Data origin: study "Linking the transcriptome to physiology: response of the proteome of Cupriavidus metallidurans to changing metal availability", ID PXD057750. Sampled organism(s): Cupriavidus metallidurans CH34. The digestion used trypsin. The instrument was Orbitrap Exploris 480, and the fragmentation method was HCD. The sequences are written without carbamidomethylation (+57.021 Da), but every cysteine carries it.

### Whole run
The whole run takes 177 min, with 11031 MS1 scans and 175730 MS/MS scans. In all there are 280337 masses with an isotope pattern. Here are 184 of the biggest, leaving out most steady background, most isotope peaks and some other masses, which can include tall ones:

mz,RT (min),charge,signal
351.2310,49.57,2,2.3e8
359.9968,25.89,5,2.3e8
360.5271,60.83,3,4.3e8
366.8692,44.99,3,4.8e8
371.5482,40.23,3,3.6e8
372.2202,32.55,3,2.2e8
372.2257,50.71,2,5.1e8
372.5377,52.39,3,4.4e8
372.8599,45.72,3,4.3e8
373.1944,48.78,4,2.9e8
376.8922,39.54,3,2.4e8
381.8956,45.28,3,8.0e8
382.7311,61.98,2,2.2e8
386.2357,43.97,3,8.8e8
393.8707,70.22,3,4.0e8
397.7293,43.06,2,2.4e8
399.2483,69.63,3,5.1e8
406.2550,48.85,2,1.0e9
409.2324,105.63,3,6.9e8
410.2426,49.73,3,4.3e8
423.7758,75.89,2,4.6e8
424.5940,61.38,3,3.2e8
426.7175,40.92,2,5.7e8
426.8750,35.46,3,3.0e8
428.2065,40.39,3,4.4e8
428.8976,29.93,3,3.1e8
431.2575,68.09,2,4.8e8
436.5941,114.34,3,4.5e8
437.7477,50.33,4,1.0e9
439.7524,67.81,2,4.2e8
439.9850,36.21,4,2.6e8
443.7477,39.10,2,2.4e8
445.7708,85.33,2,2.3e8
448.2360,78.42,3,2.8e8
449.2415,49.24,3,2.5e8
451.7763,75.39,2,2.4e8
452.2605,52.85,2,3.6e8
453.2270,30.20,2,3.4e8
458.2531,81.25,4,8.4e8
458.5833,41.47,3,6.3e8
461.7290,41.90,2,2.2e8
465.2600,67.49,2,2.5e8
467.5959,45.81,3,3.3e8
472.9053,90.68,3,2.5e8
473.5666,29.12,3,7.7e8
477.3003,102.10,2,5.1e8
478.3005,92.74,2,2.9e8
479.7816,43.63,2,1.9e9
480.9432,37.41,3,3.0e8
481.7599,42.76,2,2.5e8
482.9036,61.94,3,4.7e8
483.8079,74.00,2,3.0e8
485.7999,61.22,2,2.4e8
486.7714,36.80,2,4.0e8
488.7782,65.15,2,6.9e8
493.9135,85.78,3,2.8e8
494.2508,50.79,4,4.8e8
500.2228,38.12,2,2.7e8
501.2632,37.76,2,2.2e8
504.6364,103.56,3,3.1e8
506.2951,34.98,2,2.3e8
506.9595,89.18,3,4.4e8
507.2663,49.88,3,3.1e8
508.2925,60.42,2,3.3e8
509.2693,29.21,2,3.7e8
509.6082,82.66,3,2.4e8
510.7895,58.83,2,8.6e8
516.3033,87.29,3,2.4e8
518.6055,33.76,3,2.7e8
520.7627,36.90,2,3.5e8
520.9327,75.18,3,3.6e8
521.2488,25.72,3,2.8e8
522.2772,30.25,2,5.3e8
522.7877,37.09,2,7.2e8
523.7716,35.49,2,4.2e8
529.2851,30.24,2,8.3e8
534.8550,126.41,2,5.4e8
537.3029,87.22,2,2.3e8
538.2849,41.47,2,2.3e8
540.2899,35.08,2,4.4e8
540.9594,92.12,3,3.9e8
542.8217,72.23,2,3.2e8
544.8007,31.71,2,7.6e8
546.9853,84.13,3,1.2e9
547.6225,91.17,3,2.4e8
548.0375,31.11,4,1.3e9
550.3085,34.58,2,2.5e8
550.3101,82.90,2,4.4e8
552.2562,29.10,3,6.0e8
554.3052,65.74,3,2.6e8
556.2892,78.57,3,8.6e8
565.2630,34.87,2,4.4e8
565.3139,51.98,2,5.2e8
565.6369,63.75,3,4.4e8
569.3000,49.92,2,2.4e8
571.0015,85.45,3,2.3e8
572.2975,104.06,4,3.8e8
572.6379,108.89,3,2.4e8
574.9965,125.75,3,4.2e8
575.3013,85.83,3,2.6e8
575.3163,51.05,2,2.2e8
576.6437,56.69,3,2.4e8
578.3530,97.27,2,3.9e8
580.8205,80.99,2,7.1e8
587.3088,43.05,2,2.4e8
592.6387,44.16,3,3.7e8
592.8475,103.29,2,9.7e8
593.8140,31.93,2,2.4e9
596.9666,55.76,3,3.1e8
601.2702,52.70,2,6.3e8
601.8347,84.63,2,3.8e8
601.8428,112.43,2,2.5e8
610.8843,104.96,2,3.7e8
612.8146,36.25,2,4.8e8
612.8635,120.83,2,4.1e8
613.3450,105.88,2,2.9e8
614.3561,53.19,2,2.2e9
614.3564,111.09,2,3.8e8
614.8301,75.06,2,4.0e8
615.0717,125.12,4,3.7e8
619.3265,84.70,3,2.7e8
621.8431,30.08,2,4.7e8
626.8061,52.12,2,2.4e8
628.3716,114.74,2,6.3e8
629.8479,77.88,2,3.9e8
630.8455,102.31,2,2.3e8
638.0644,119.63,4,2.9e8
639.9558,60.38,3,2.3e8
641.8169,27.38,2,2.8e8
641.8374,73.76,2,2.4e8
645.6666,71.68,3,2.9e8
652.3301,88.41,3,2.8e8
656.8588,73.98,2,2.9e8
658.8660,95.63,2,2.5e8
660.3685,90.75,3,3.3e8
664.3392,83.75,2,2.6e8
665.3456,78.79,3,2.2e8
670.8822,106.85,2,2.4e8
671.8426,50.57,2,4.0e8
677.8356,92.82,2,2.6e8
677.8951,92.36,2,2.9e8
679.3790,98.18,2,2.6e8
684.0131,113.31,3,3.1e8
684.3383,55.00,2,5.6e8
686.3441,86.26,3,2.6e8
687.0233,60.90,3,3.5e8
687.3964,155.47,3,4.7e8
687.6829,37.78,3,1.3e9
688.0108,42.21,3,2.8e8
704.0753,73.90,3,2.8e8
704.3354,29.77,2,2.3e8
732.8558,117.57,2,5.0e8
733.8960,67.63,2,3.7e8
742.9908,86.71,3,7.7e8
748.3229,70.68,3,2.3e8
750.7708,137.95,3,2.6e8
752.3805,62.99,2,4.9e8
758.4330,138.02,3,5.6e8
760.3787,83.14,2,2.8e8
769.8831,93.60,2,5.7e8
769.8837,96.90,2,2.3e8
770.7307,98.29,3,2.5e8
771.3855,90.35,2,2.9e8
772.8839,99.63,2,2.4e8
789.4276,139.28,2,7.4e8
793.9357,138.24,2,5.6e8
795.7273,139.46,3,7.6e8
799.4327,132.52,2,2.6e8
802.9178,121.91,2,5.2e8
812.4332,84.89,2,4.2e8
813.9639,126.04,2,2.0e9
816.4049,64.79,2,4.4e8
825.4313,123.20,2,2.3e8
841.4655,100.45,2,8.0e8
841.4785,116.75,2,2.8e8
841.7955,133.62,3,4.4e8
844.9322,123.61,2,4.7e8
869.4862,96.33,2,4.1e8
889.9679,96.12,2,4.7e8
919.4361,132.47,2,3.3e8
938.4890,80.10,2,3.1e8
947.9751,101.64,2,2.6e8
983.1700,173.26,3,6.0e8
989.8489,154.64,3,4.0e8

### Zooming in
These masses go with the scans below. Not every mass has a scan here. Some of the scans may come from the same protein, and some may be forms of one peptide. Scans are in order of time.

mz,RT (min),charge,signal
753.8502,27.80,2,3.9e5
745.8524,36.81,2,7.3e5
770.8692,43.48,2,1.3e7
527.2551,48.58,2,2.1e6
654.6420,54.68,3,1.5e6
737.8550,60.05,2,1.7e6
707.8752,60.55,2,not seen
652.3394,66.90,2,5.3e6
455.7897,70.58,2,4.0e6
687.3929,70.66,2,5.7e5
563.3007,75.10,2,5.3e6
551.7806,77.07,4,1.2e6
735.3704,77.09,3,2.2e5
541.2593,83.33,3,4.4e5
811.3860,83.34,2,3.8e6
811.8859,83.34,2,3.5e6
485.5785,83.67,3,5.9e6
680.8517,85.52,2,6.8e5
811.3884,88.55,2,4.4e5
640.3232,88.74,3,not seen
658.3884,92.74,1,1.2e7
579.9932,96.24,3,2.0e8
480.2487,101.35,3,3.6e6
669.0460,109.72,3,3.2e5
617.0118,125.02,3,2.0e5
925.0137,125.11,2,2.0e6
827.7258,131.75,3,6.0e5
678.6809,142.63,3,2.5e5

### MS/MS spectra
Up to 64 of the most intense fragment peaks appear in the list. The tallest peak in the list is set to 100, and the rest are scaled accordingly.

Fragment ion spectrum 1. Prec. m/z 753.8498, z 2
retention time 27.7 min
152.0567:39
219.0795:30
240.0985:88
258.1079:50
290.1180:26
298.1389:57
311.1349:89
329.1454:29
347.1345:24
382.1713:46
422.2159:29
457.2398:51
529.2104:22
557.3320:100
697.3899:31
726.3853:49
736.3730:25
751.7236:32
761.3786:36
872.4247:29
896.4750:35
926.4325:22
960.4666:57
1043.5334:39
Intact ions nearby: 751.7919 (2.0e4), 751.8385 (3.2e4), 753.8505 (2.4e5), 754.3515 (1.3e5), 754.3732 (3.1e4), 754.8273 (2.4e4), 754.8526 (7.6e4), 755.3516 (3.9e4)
Ranked matches:
1) EQAAM(ox)AQGM(ox)PEALK (very likely)
From: Transcriptional regulator MraZ (mraZ, Q1LIL7)
Annotated peaks:
557.3320 → y5
761.3786 → y7
960.4666 → y9
258.1079 → b2
329.1454 → b3
697.3899 → y7-CH4SO
872.4247 → y8-NH3
240.0985 → b2-H2O
311.1349 → b3-H2O
382.1713 → b4-H2O
529.2104 → b5-H2O
219.0795 → internal AM(ox)
290.1180 → internal AAM(ox)
298.1389 → internal PEA

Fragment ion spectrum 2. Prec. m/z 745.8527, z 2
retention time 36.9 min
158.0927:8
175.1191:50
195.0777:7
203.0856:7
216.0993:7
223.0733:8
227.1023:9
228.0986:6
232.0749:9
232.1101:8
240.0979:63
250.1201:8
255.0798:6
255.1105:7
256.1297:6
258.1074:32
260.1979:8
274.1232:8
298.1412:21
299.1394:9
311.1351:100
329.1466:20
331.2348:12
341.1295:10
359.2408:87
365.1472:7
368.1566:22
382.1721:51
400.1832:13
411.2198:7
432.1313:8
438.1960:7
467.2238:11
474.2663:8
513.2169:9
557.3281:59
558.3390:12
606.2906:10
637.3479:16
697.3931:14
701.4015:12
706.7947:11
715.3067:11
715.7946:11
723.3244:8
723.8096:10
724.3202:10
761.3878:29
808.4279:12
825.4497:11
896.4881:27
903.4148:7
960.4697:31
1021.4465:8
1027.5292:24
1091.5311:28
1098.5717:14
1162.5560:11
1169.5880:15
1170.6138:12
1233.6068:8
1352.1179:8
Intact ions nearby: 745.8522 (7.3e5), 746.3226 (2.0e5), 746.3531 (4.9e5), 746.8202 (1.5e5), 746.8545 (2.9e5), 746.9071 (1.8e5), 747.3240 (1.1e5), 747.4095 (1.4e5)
Compared with scan 1, this peptide measures about 15.99 Da lighter. Recurring here: scan 1's b2, b3, y5, y7 and y9.
Ranked matches:
1) EQAAMAQGM(ox)PEALK (near certain)
From: Transcriptional regulator MraZ (mraZ, Q1LIL7)
Annotated peaks:
260.1979 → y2
331.2348 → y3
557.3281 → y5
761.3878 → y7
960.4697 → y9
1091.5311 → y10
1162.5560 → y11
1233.6068 → y12
258.1074 → b2
329.1466 → b3
400.1832 → b4
697.3931 → y7-CH4SO
825.4497 → y8-CH4SO
896.4881 → y9-CH4SO
1027.5292 → y10-CH4SO
240.0979 → b2-H2O
311.1351 → b3-H2O
382.1721 → b4-H2O
513.2169 → b5-H2O
203.0856 → internal AM
227.1023 → internal PE
274.1232 → internal AAM
298.1412 → internal PEA

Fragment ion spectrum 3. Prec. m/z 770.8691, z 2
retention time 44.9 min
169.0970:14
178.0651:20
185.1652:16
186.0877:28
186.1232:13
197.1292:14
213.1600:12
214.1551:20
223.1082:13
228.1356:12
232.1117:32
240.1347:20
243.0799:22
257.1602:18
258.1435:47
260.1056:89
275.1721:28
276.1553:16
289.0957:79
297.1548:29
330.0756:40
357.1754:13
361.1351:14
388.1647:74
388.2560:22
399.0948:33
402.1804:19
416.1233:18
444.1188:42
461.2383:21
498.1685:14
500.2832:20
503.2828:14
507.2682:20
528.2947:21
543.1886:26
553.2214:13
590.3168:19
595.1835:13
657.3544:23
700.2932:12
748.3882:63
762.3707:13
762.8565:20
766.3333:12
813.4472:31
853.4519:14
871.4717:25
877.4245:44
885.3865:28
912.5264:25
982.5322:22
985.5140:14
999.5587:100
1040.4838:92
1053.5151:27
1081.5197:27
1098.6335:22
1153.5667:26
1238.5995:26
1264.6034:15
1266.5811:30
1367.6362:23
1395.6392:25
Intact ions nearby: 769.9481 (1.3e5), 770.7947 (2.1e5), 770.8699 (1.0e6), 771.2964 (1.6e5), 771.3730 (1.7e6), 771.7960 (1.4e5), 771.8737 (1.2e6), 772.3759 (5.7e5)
Ranked matches:
1) VCQIYEGTSDIQK (near certain)
From: 3-sulfinopropanoyl-CoA desulfinase (Rmet_0108, Q1LS82)
Annotated peaks:
275.1721 → y2
388.2560 → y3
503.2828 → y4
590.3168 → y5
748.3882 → y7
877.4245 → y8
1040.4838 → y9
1153.5667 → y10
260.1056 → b2
388.1647 → b3
1266.5811 → b11
257.1602 → y2-H2O
258.1435 → y2-NH3
1264.6034 → y11-NH3
232.1117 → a2
762.3707 → precursor-NH3²⁺
357.1754 → internal DIQ
361.1351 → internal GTSD
402.1804 → internal CQI

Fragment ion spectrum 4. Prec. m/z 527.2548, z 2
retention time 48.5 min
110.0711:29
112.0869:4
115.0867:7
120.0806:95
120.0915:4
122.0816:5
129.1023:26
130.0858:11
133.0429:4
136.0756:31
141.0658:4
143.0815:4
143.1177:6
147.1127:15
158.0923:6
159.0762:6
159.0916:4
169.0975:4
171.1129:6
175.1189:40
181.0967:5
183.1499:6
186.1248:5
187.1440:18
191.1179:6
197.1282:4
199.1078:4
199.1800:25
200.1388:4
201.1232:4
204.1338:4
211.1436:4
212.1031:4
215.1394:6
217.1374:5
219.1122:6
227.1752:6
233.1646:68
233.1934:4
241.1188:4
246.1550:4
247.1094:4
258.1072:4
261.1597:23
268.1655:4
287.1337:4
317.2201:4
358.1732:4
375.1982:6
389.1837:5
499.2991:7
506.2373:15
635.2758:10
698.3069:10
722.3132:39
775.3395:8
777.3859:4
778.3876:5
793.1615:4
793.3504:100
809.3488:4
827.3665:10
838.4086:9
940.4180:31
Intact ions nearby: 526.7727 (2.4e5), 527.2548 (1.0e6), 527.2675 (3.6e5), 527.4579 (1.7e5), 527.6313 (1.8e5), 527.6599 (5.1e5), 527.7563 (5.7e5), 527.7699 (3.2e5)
Ranked matches:
1) LFASEMAER (near certain)
From: 3-sulfinopropanoyl-CoA desulfinase (Rmet_0108, Q1LS82)
Annotated peaks:
175.1189 → y1
375.1982 → y3
506.2373 → y4
635.2758 → y5
722.3132 → y6
793.3504 → y7
940.4180 → y8
261.1597 → b2
158.0923 → y1-NH3
287.1337 → y2-NH3
358.1732 → y3-NH3
775.3395 → y7-H2O
233.1646 → a2
141.0658 → internal AS-H2O
159.0762 → internal AS
191.1179 → internal FA-CO
219.1122 → internal FA
112.0869 → imm(R-NH3)
120.0806 → imm(F)

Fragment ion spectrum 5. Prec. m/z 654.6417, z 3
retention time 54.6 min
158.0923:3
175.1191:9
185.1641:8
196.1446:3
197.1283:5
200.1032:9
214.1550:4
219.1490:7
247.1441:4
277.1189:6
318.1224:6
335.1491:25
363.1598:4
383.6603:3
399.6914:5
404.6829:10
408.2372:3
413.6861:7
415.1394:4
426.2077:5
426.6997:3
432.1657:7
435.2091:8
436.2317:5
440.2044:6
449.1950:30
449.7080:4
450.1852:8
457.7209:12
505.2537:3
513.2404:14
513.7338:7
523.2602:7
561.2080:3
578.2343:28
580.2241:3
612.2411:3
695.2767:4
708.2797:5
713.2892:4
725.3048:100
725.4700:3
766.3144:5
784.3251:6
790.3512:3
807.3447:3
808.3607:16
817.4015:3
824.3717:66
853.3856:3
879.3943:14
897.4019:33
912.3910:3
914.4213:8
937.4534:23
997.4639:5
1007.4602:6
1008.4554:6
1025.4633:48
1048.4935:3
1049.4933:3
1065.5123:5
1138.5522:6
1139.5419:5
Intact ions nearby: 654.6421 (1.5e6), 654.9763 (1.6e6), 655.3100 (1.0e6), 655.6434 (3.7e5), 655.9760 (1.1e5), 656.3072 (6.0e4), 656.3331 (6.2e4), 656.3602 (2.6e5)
Ranked matches:
1) LGQHSSDTAQIVFENCR (near certain)
From: 3-sulfinopropanoyl-CoA desulfinase (Rmet_0108, Q1LS82)
Annotated peaks:
175.1191 → y1
335.1491 → y2
449.1950 → y3
578.2343 → y4
725.3048 → y5
824.3717 → y6
937.4534 → y7
1065.5123 → y8
436.2317 → b4
523.2602 → b5
363.1598 → b7²⁺
413.6861 → b8²⁺
897.4019 → b9
1025.4633 → b10
513.2404 → b10²⁺
1138.5522 → b11
158.0923 → y1-NH3
318.1224 → y2-NH3
432.1657 → y3-NH3
561.2080 → y4-NH3
708.2797 → y5-NH3
807.3447 → y6-NH3
1048.4935 → y8-NH3
505.2537 → b5-H2O
808.3607 → b8-H2O
404.6829 → b8-H2O²⁺
879.3943 → b9-H2O
440.2044 → b9-H2O²⁺
1007.4602 → b10-H2O
1008.4554 → b10-NH3
408.2372 → a4
997.4639 → a10
200.1032 → internal AQ
219.1490 → internal VF-CO
247.1441 → internal VF
277.1189 → internal FE
1049.4933 → y8-NH3 13C

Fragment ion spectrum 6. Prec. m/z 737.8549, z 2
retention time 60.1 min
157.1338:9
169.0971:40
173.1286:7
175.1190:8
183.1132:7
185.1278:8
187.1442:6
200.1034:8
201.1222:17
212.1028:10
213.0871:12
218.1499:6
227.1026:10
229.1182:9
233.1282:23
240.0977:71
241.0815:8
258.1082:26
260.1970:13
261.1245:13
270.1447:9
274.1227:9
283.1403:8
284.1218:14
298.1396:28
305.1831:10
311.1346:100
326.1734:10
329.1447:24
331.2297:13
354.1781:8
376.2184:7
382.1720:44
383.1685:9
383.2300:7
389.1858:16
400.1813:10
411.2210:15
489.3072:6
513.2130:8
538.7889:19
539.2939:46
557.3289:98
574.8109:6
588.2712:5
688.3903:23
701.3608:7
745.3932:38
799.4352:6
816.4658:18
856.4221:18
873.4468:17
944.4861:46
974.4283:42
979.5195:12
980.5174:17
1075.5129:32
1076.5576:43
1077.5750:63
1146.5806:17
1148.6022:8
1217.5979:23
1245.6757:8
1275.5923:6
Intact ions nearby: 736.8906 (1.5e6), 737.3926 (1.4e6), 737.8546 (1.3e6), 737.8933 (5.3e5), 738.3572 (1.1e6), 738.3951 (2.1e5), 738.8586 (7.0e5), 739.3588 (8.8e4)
Relative to scan 2, the neutral mass is about 16.00 Da lighter. The peaks in common include that scan's b2, b3, b4, y2, y3 and y5. Moved by the same mass: scan 2's y7 to 745.3932, y9 to 944.4861, y12 to 1217.5979.
Ranked matches:
1) EQAAMAQGMPEALK (near certain)
From: Transcriptional regulator MraZ (mraZ, Q1LIL7)
Annotated peaks:
260.1970 → y2
331.2297 → y3
557.3289 → y5
745.3932 → y7
873.4468 → y8
944.4861 → y9
1217.5979 → y12
258.1082 → b2
329.1447 → b3
400.1813 → b4
856.4221 → y8-NH3
240.0977 → b2-H2O
241.0815 → b2-NH3
311.1346 → b3-H2O
382.1720 → b4-H2O
513.2130 → b5-H2O
157.1338 → internal AL-CO
185.1278 → internal AL
200.1034 → internal QA
227.1026 → internal PE
274.1227 → internal AAM
298.1396 → internal PEA
411.2210 → internal PEAL

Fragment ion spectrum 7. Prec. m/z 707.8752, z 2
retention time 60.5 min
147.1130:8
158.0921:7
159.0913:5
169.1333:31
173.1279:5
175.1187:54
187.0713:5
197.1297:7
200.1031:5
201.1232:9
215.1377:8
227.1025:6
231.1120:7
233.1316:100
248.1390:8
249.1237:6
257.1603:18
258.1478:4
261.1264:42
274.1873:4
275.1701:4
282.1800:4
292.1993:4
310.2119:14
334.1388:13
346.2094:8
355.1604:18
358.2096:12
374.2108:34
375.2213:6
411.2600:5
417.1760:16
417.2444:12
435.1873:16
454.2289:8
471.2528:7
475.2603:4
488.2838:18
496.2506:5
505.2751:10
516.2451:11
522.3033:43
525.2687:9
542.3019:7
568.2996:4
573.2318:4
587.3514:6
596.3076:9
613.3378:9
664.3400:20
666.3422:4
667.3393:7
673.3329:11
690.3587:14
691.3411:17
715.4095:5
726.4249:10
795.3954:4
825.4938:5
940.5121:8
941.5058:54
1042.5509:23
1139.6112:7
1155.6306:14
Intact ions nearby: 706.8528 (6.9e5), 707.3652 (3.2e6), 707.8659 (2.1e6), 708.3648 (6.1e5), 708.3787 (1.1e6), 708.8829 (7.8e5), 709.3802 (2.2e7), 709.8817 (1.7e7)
Ranked matches:
1) QFAQDVIAPQAAR (near certain)
From: 3-sulfinopropanoyl-CoA desulfinase (Rmet_0108, Q1LS82)
Annotated peaks:
175.1187 → y1
542.3019 → y5
613.3378 → y6
726.4249 → y7
825.4938 → y8
940.5121 → y9
1139.6112 → y11
158.0921 → y1-NH3
525.2687 → y5-NH3
596.3076 → y6-NH3
573.2318 → b5-NH3
248.1390 → a2
Another precursor seems to contribute: M(ox)ILTPEQVAAAQK (2+), giving y1 147.1130, b2 261.1264, y2 275.1701, y3 346.2094, b3 374.2108, y4 417.2444, y5 488.2838, y6 587.3514, y7 715.4095, y9 941.5058, y10 1042.5509, y11 1155.6306

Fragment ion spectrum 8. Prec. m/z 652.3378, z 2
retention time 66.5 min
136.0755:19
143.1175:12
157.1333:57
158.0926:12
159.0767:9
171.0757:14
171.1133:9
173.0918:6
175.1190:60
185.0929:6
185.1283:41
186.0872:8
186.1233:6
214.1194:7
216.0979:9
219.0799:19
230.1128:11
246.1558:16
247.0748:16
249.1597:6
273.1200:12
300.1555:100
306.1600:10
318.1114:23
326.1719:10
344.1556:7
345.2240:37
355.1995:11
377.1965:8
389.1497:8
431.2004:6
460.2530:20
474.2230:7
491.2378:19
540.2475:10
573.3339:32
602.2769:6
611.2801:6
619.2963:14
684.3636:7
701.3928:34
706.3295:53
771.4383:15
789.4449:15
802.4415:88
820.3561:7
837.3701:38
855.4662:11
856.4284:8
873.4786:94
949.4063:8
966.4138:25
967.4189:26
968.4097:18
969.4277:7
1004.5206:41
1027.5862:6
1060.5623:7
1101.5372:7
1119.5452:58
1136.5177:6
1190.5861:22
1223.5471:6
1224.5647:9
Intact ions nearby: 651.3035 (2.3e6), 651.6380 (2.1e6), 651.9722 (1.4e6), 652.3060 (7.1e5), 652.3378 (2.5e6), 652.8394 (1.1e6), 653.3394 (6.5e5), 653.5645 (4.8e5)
Ranked matches:
1) LADMATQIDVAR (near certain)
From: 3-sulfinopropanoyl-CoA desulfinase (Rmet_0108, Q1LS82)
Annotated peaks:
175.1190 → y1
246.1558 → y2
345.2240 → y3
460.2530 → y4
573.3339 → y5
701.3928 → y6
802.4415 → y7
873.4786 → y8
1004.5206 → y9
1119.5452 → y10
1190.5861 → y11
185.1283 → b2
300.1555 → b3
431.2004 → b4
158.0926 → y1-NH3
684.3636 → y6-NH3
855.4662 → y8-H2O
1101.5372 → y10-H2O
157.1333 → a2
143.1175 → internal VA-CO
171.1133 → internal VA
173.0918 → internal AT
219.0799 → internal DM-CO
230.1128 → internal TQ
247.0748 → internal DM
318.1114 → internal ADM
389.1497 → internal ADMA
Another precursor seems to contribute: ASNAGGVATSGLEMSQNAMR (3+), giving b2 159.0767, b3 273.1200, y2 306.1600, b4 344.1556, y3 377.1965, y4 491.2378, y5 619.2963, y6 706.3295, y7 837.3701, y8 966.4138, y10 1136.5177, y11 1223.5471

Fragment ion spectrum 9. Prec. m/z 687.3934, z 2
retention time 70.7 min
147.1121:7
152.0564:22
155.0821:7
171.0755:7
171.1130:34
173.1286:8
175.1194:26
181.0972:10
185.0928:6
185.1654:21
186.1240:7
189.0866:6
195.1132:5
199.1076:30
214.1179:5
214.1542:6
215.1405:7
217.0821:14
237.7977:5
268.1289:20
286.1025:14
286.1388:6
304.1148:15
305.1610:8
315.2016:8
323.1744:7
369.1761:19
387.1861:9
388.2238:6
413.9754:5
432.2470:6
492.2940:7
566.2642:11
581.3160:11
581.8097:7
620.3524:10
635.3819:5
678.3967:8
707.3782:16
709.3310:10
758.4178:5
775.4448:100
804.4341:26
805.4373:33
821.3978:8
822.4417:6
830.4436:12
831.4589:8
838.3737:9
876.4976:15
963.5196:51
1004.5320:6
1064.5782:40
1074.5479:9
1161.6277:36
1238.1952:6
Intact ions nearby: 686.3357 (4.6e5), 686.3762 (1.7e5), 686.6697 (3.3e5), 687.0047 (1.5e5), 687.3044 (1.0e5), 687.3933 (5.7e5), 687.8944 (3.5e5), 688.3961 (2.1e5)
Ranked matches:
1) LVPTSTPGYIVAR (near certain)
From: 3-sulfinopropanoyl-CoA desulfinase (Rmet_0108, Q1LS82)
Annotated peaks:
175.1194 → y1
678.3967 → y6
775.4448 → y7
388.2238 → y7²⁺
876.4976 → y8
963.5196 → y9
1064.5782 → y10
1161.6277 → y11
581.3160 → y11²⁺
758.4178 → y7-NH3
185.1654 → a2
268.1289 → internal PTS-H2O
286.1388 → internal PTS
387.1861 → internal PTST

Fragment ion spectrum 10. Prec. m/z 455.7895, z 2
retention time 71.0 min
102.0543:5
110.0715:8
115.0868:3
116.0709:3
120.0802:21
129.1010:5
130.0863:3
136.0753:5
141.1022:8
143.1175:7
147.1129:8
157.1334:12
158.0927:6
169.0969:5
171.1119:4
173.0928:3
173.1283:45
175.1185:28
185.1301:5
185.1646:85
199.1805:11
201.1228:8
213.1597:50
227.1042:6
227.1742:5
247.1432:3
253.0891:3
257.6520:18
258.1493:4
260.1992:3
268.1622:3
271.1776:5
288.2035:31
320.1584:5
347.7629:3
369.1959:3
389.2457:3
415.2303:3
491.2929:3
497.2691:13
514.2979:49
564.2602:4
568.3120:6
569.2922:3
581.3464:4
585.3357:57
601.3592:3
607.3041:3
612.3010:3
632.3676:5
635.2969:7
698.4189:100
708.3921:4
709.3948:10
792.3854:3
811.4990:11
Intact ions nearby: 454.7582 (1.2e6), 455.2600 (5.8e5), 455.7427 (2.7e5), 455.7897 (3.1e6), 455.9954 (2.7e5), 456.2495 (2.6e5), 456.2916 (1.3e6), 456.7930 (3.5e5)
Ranked matches:
1) VLIAPELR (near certain)
From: Transcriptional regulator MraZ (mraZ, Q1LIL7)
Annotated peaks:
175.1185 → y1
288.2035 → y2
514.2979 → y4
257.6520 → y4²⁺
585.3357 → y5
698.4189 → y6
811.4990 → y7
213.1597 → b2
158.0927 → y1-NH3
271.1776 → y2-NH3
497.2691 → y4-NH3
568.3120 → y5-NH3
185.1646 → a2
141.1022 → internal AP-CO
157.1334 → internal IA-CO
169.0969 → internal AP
185.1301 → internal IA
199.1805 → internal LI-CO
227.1042 → internal PE
227.1742 → internal LI
102.0543 → imm(E)

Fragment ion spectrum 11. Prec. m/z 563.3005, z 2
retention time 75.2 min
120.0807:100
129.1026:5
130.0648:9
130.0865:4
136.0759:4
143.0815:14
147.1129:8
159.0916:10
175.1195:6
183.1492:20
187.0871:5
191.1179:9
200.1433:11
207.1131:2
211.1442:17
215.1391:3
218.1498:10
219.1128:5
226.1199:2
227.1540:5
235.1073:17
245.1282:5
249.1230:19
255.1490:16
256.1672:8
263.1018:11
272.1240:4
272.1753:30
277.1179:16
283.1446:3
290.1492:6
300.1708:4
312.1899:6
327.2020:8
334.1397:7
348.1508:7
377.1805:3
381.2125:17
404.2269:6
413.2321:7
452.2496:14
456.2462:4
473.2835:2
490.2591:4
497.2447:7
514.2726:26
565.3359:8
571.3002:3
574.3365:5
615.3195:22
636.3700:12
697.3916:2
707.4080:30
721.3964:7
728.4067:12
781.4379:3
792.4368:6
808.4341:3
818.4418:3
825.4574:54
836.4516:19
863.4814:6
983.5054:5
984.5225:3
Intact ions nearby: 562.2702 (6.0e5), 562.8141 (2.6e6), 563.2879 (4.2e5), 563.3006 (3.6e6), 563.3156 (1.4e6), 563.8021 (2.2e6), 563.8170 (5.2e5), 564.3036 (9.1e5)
Ranked matches:
1) AAFEAALAYAK (near certain)
From: 3-sulfinopropanoyl-CoA desulfinase (Rmet_0108, Q1LS82)
Annotated peaks:
147.1129 → y1
218.1498 → y2
381.2125 → y3
452.2496 → y4
565.3359 → y5
636.3700 → y6
707.4080 → y7
836.4516 → y8
143.0815 → b2
290.1492 → b3
129.1026 → y1-H2O
130.0865 → y1-NH3
818.4418 → y8-H2O
256.1672 → internal AAL
272.1240 → internal EAA
327.2020 → internal AALA
120.0807 → imm(F)
136.0759 → imm(Y)
Another precursor seems to contribute: WLPLTPQNR (2+), giving y1 175.1195, b2 300.1708, y4 514.2726, y5 615.3195, y6 728.4067, y7 825.4574

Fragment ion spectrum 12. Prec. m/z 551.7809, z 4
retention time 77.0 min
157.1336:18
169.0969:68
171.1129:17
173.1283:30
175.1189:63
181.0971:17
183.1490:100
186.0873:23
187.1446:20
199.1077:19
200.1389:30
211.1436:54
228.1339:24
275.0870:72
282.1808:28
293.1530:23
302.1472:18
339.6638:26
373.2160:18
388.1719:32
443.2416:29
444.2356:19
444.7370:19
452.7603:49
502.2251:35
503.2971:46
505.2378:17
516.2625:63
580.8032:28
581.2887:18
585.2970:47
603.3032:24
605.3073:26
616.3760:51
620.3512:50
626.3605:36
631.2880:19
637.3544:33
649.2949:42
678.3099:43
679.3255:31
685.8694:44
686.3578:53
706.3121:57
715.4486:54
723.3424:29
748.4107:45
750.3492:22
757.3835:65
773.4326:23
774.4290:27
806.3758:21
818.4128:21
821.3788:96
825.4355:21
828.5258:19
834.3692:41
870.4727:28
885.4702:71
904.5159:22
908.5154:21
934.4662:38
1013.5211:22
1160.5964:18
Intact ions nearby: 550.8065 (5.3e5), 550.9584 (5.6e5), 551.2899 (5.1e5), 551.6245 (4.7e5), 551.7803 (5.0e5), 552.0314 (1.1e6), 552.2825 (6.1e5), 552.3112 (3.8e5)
Ranked matches:
1) ERESFGQPLFQHQAVQFR (near certain)
From: 3-sulfinopropanoyl-CoA desulfinase (Rmet_0108, Q1LS82)
Annotated peaks:
175.1189 → y1
620.3512 → y5
748.4107 → y6
885.4702 → y7
443.2416 → y7²⁺
1013.5211 → y8
1160.5964 → y9
580.8032 → y9²⁺
685.8694 → y11²⁺
502.2251 → b4
649.2949 → b5
706.3121 → b6
834.3692 → b7
631.2880 → b5-H2O
806.3758 → a7

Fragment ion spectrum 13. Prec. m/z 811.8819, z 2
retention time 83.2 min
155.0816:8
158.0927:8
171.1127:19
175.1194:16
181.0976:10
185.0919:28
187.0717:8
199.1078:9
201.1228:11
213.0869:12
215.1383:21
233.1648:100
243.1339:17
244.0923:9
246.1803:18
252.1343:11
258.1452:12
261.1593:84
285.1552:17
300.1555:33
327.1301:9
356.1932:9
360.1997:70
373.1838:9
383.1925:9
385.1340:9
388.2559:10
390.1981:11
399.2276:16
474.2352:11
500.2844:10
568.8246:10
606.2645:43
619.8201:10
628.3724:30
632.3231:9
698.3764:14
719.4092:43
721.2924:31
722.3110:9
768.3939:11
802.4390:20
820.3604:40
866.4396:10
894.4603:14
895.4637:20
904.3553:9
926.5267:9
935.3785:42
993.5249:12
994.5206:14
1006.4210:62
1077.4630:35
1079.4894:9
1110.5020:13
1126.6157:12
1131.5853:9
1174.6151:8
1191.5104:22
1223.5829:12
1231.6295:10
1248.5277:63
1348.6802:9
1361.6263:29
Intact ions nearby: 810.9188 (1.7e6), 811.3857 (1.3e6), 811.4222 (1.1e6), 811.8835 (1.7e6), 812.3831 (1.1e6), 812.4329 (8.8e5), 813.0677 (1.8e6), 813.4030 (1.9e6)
Ranked matches:
1) IFLGNAADVDMDGAGR picked at isotope +1 (very likely)
From: Transcriptional regulator MraZ (mraZ, Q1LIL7)
Annotated peaks:
175.1194 → y1
360.1997 → y4
606.2645 → y6
721.2924 → y7
820.3604 → y8
935.3785 → y9
1006.4210 → y10
1077.4630 → y11
1191.5104 → y12
1248.5277 → y13
1361.6263 → y14
261.1593 → b2
158.0927 → y1-NH3
233.1648 → a2
171.1127 → internal LG
187.0717 → internal AD
244.0923 → internal DGA
285.1552 → internal LGN
356.1932 → internal LGNA

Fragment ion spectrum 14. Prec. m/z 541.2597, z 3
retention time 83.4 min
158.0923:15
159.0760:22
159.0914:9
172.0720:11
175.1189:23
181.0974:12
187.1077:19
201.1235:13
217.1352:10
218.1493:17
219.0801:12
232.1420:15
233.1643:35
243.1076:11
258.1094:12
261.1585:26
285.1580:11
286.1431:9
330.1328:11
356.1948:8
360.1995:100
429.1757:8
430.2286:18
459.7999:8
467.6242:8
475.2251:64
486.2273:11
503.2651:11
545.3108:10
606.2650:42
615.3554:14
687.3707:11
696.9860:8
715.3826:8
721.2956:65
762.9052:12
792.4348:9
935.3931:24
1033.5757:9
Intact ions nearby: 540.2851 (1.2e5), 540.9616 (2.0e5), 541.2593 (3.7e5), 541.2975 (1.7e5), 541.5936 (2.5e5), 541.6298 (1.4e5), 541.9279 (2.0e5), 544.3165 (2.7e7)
Ranked matches:
1) IFLGNAADVDMDGAGR (near certain)
From: Transcriptional regulator MraZ (mraZ, Q1LIL7)
Annotated peaks:
175.1189 → y1
232.1420 → y2
360.1995 → y4
475.2251 → y5
606.2650 → y6
721.2956 → y7
935.3931 → y9
261.1585 → b2
545.3108 → b5
687.3707 → b7
158.0923 → y1-NH3
233.1643 → a2
172.0720 → internal GN
243.1076 → internal GNA
258.1094 → internal AAD
285.1580 → internal LGN
356.1948 → internal LGNA

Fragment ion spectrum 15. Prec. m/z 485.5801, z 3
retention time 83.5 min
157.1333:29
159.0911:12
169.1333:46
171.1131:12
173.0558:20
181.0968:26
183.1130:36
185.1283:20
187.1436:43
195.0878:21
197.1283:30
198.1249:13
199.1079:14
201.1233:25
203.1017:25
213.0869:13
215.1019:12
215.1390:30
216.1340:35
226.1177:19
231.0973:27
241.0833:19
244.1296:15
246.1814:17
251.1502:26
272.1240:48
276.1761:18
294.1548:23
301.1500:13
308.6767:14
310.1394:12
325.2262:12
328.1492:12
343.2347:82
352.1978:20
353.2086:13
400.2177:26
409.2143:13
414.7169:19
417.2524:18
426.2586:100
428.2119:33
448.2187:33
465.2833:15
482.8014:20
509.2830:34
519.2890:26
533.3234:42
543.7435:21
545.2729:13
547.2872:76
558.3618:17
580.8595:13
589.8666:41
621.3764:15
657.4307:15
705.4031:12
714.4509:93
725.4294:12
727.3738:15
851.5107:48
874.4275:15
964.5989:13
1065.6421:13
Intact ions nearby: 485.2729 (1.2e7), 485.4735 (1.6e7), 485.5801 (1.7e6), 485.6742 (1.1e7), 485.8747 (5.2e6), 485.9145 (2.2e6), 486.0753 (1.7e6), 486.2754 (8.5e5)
Ranked matches:
1) IAALPM(ox)DAHWWK (very likely)
From: Transcriptional regulator MraZ (mraZ, Q1LIL7)
Annotated peaks:
727.3738 → y5
543.7435 → y8²⁺
185.1283 → b2
157.1333 → a2
159.0911 → imm(W)

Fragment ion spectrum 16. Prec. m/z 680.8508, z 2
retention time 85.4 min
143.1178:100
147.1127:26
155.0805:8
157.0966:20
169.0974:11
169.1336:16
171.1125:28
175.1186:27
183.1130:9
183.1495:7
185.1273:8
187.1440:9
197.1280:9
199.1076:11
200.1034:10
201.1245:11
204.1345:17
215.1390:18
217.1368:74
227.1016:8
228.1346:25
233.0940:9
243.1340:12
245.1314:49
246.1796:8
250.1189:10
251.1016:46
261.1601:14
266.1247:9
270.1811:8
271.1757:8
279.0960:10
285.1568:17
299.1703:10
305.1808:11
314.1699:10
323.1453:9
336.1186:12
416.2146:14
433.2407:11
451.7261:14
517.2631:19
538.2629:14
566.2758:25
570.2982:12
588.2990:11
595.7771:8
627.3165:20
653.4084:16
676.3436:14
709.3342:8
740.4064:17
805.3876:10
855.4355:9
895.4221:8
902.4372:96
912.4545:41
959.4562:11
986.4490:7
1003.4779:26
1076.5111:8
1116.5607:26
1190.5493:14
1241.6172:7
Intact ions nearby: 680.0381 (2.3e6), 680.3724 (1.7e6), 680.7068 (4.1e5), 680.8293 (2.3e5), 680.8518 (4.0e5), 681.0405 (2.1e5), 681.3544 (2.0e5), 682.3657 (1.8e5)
Ranked matches:
1) MLLTPEQEMIR (near certain)
From: 3-sulfinopropanoyl-CoA desulfinase (Rmet_0108, Q1LS82)
Annotated peaks:
175.1186 → y1
676.3436 → y5
805.3876 → y6
902.4372 → y7
451.7261 → y7²⁺
1003.4779 → y8
1116.5607 → y9
245.1314 → b2
271.1757 → y2-NH3
986.4490 → y8-NH3
217.1368 → a2

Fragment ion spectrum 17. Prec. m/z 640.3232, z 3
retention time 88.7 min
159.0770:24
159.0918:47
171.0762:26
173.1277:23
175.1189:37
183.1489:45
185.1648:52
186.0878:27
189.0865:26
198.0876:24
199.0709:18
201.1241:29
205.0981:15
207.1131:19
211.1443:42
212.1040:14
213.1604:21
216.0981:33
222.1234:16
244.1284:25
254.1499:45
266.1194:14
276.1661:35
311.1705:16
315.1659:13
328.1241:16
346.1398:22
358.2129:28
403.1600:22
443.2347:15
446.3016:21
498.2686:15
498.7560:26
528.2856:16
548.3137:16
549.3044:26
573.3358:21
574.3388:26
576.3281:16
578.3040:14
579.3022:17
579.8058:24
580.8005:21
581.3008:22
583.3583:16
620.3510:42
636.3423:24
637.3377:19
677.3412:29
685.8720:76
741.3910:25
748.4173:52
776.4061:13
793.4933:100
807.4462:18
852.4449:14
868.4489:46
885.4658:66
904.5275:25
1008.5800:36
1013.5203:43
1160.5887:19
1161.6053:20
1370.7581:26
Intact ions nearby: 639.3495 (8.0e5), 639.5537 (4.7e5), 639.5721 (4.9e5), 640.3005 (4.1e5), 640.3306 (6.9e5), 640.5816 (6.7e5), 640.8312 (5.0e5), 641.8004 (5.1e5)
Compared with scan 12, the neutral mass is about 285.15 Da lighter. Shared peaks include that scan's y5, y6, y7, y7²⁺, y8, y9, y9²⁺ and y11²⁺.
Ranked matches:
1) ESFGQPLFQHQAVQFR (near certain)
From: 3-sulfinopropanoyl-CoA desulfinase (Rmet_0108, Q1LS82)
Annotated peaks:
175.1189 → y1
549.3044 → y4
620.3510 → y5
748.4173 → y6
885.4658 → y7
443.2347 → y7²⁺
1013.5203 → y8
1160.5887 → y9
580.8005 → y9²⁺
637.3377 → y10²⁺
1370.7581 → y11
685.8720 → y11²⁺
868.4489 → y7-NH3
498.7560 → y8-NH3²⁺
741.3910 → y12-NH3²⁺
199.0709 → b2-H2O
346.1398 → b3-H2O
403.1600 → b4-H2O
189.0865 → a2
358.2129 → internal PLF
581.3008 → y9²⁺ 13C

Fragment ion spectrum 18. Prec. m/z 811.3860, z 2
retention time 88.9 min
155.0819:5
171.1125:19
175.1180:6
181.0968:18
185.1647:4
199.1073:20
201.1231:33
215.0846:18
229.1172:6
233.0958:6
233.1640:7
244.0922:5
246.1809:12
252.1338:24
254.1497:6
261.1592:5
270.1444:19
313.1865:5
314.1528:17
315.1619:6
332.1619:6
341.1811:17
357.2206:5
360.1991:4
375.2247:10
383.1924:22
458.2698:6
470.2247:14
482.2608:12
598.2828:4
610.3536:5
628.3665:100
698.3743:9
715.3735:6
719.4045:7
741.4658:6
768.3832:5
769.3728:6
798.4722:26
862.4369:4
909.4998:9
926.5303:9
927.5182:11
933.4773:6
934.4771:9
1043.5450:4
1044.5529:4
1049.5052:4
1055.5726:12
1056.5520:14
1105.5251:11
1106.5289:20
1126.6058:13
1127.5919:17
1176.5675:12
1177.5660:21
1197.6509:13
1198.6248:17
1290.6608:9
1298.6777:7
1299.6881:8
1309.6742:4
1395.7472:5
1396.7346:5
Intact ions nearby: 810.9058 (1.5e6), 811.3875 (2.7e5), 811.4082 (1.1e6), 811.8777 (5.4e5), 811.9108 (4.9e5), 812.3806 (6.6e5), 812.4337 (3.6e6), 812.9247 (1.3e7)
Same neutral mass as scan 14, in a different charge state, but 5 min later. Recurring here: scan 14's b2, y1 and y4.
Ranked matches:
1) IFLGNAADVDMDGAGR (toss-up)
From: Transcriptional regulator MraZ (mraZ, Q1LIL7), if the peptide is right
Annotated peaks:
175.1180 → y1
360.1991 → y4
261.1592 → b2
233.1640 → a2
Another precursor seems to contribute: MTVIAGDAFGAESPVR (2+), giving b2 233.0958, b3 332.1619, y4 458.2698, y7 715.3735, y8 862.4369, y9 933.4773, y11 1105.5251, y12 1176.5675

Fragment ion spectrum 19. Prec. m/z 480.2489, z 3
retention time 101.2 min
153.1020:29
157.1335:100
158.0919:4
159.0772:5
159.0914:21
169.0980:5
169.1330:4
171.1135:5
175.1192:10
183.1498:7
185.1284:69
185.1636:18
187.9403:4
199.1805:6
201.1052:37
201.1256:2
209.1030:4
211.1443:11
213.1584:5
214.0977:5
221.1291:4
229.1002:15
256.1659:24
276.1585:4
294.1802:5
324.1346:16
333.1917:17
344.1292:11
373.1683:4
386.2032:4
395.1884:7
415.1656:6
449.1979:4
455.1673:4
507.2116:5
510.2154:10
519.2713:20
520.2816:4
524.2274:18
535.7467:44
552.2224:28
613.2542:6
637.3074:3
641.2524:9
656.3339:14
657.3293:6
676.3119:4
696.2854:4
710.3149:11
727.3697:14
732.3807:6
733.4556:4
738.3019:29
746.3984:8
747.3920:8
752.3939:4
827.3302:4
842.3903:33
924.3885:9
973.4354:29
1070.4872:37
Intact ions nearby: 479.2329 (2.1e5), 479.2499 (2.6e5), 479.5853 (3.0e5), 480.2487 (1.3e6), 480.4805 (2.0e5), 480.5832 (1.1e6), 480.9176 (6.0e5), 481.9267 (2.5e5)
Compared with scan 15, this peptide measures about 15.99 Da lighter. Recurring here: scan 15's b2 and y5. Shifted by that mass, divided by the ion's charge: scan 15's y8²⁺ to 535.7467.
Ranked matches:
1) IAALPMDAHWWK (near certain)
From: Transcriptional regulator MraZ (mraZ, Q1LIL7)
Annotated peaks:
333.1917 → y2
519.2713 → y3
656.3339 → y4
727.3697 → y5
842.3903 → y6
973.4354 → y7
1070.4872 → y8
535.7467 → y8²⁺
185.1284 → b2
256.1659 → b3
157.1335 → a2
183.1498 → internal LP-CO
201.1052 → internal PM-CO
209.1030 → internal AH
211.1443 → internal LP
229.1002 → internal PM
344.1292 → internal PMD
373.1683 → internal WW
415.1656 → internal PMDA
455.1673 → internal MDAH
552.2224 → internal PMDAH
738.3019 → internal PMDAHW
159.0914 → imm(W)

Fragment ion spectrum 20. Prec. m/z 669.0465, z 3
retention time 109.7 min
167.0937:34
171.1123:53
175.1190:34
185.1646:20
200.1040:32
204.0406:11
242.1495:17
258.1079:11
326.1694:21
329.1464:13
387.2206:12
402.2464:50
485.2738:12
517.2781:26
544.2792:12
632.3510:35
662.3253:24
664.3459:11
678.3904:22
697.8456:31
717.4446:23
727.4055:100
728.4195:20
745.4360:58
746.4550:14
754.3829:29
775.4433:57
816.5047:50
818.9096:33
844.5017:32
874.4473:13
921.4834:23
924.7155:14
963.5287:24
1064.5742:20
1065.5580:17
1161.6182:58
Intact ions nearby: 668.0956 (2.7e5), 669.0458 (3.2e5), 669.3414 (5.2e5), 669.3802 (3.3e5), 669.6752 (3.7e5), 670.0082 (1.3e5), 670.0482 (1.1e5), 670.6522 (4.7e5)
Compared with scan 9, the neutral mass is about 631.35 Da heavier. Shared peaks include scan 9's y1, y6, y7, y9, y10 and y11.
Ranked matches:
1) RGISAFLVPTSTPGYIVAR (near certain)
From: 3-sulfinopropanoyl-CoA desulfinase (Rmet_0108, Q1LS82)
Annotated peaks:
175.1190 → y1
678.3904 → y6
775.4433 → y7
963.5287 → y9
1064.5742 → y10
1161.6182 → y11
632.3510 → b6
745.4360 → b7
844.5017 → b8
717.4446 → a7
816.5047 → a8

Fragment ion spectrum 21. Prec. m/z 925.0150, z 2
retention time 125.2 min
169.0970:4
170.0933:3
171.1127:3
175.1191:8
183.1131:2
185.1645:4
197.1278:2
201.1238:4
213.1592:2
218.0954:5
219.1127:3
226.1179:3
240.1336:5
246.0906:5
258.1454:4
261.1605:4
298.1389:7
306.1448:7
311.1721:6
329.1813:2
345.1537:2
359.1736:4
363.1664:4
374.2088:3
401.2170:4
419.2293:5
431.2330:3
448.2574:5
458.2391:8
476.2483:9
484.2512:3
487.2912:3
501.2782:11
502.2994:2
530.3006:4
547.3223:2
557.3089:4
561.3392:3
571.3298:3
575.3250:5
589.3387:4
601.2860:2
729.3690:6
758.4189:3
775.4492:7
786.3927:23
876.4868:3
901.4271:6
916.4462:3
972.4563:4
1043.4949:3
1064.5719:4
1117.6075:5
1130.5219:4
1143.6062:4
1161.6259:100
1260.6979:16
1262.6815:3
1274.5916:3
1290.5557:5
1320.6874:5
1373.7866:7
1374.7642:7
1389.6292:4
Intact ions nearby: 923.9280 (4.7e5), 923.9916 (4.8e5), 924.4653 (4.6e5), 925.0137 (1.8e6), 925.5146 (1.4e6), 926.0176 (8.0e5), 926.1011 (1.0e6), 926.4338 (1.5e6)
Against scan 20, this peptide measures about 156.10 Da lighter. The peaks in common include that scan's y1, y7, y10 and y11. Moved by the same mass: scan 20's b6 to 476.2483 (b5 here), b7 to 589.3387 (b6 here).
Ranked matches:
1) GISAFLVPTSTPGYIVAR (near certain)
From: 3-sulfinopropanoyl-CoA desulfinase (Rmet_0108, Q1LS82)
Annotated peaks:
175.1191 → y1
775.4492 → y7
876.4868 → y8
1064.5719 → y10
1161.6259 → y11
1260.6979 → y12
1373.7866 → y13
171.1127 → b2
258.1454 → b3
329.1813 → b4
476.2483 → b5
589.3387 → b6
758.4189 → y7-NH3
1143.6062 → y11-H2O
240.1336 → b3-H2O
311.1721 → b4-H2O
458.2391 → b5-H2O
571.3298 → b6-H2O
448.2574 → a5
561.3392 → a6
183.1131 → internal IS-H2O
185.1645 → internal LV-CO
197.1278 → internal VP
201.1238 → internal IS
213.1592 → internal LV
219.1127 → internal AF
261.1605 → internal FL
306.1448 → internal SAF
419.2293 → internal ISAF
530.3006 → internal PGYIV

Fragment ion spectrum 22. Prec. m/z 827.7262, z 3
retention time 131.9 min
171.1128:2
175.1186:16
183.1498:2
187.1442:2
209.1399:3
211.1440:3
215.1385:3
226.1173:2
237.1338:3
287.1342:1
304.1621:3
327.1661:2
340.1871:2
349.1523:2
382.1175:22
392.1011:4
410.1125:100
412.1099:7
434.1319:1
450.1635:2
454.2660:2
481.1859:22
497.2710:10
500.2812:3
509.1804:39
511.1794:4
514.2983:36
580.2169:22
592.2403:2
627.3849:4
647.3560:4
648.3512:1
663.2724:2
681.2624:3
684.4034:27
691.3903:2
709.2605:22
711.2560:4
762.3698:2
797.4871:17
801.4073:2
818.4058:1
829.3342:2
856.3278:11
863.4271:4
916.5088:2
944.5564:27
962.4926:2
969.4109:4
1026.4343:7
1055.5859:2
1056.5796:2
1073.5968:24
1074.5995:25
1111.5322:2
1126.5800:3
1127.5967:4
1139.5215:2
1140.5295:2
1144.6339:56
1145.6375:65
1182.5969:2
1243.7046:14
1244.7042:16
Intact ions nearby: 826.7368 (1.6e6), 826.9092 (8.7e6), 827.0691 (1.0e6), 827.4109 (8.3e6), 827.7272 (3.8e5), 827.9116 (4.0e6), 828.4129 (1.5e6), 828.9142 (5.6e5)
Ranked matches:
1) VCSDAIQVFGGYGYVTDFPVER picked at isotope +2 (likely)
From: 3-sulfinopropanoyl-CoA desulfinase (Rmet_0108, Q1LS82), if the peptide is right
Annotated peaks:
175.1186 → y1
304.1621 → y2
500.2812 → y4
647.3560 → y5
762.3698 → y6
863.4271 → y7
962.4926 → y8
1182.5969 → y10
287.1342 → y2-NH3

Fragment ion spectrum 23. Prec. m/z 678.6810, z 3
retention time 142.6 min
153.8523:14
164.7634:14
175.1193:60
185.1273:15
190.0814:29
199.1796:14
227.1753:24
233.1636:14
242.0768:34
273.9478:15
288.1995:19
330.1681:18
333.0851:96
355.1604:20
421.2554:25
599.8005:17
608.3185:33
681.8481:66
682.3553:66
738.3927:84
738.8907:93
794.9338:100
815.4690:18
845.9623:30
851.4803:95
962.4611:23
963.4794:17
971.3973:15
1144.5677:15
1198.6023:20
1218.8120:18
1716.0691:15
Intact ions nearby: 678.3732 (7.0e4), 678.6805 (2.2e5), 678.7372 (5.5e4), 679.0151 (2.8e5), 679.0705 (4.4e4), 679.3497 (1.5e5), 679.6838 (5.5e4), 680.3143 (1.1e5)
Ranked matches:
1) DGCLLLFPRPEWEVFR (near certain)
From: Transcriptional regulator MraZ (mraZ, Q1LIL7)
Annotated peaks:
175.1193 → y1
421.2554 → y3
962.4611 → y7
608.3185 → y9²⁺
681.8481 → y10²⁺
738.3927 → y11²⁺
794.9338 → y12²⁺
851.4803 → y13²⁺
333.0851 → b3
1198.6023 → y9-NH3
599.8005 → y9-NH3²⁺
199.1796 → internal LL-CO
227.1753 → internal LL
682.3553 → y10²⁺ 13C
738.8907 → y11²⁺ 13C

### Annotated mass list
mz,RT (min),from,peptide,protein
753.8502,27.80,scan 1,EQAAM(ox)AQGM(ox)PEALK,mraZ
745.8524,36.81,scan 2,EQAAMAQGM(ox)PEALK,mraZ
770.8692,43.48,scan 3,VCQIYEGTSDIQK,3-sulfinopropanoyl-CoA desulfinase (Q1LS82)
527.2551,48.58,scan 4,LFASEMAER,3-sulfinopropanoyl-CoA desulfinase (Q1LS82)
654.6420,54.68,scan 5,LGQHSSDTAQIVFENCR,3-sulfinopropanoyl-CoA desulfinase (Q1LS82)
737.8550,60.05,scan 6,EQAAMAQGMPEALK,mraZ
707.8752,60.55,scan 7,QFAQDVIAPQAAR,3-sulfinopropanoyl-CoA desulfinase (Q1LS82)
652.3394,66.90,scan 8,LADMATQIDVAR,3-sulfinopropanoyl-CoA desulfinase (Q1LS82)
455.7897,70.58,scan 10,VLIAPELR,mraZ
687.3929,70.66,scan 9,LVPTSTPGYIVAR,3-sulfinopropanoyl-CoA desulfinase (Q1LS82)
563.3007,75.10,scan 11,AAFEAALAYAK,3-sulfinopropanoyl-CoA desulfinase (Q1LS82)
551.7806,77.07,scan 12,ERESFGQPLFQHQAVQFR,3-sulfinopropanoyl-CoA desulfinase (Q1LS82)
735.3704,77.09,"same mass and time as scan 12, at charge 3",ERESFGQPLFQHQAVQFR,3-sulfinopropanoyl-CoA desulfinase (Q1LS82)
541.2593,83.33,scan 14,IFLGNAADVDMDGAGR,mraZ
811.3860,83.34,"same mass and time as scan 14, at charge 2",IFLGNAADVDMDGAGR,mraZ
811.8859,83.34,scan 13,IFLGNAADVDMDGAGR picked at isotope +1,mraZ
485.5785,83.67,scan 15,IAALPM(ox)DAHWWK,mraZ
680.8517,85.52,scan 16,MLLTPEQEMIR,3-sulfinopropanoyl-CoA desulfinase (Q1LS82)
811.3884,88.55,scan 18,IFLGNAADVDMDGAGR (uncertain),"mraZ, if the peptide is right"
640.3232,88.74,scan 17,ESFGQPLFQHQAVQFR,3-sulfinopropanoyl-CoA desulfinase (Q1LS82)
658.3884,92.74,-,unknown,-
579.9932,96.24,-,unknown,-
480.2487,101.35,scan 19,IAALPMDAHWWK,mraZ
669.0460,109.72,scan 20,RGISAFLVPTSTPGYIVAR,3-sulfinopropanoyl-CoA desulfinase (Q1LS82)
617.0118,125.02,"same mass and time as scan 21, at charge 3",GISAFLVPTSTPGYIVAR,3-sulfinopropanoyl-CoA desulfinase (Q1LS82)
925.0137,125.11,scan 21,GISAFLVPTSTPGYIVAR,3-sulfinopropanoyl-CoA desulfinase (Q1LS82)
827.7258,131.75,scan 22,VCSDAIQVFGGYGYVTDFPVER picked at isotope +2 (uncertain),"3-sulfinopropanoyl-CoA desulfinase (Q1LS82), if the peptide is right"
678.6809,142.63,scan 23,DGCLLLFPRPEWEVFR,mraZ

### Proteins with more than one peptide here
- Scans 1, 2, 6, 10, 13, 14, 15, 19 and 23: 5 peptides of Transcriptional regulator MraZ (mraZ, Q1LIL7). These scans cover residues 50-65, 68-79, 81-104 and 134-147 of its 151 residues. Scan 18 may belong here too.
- Scans 3, 4, 5, 7, 8, 9, 11, 12, 16, 17, 20 and 21: 12 peptides of 3-sulfinopropanoyl-CoA desulfinase (Rmet_0108, Q1LS82). These scans cover residues 1-11, 16-28, 177-195, 200-216, 254-294, 319-327 and 356-368 of its 376 residues. Scan 22 may belong here too.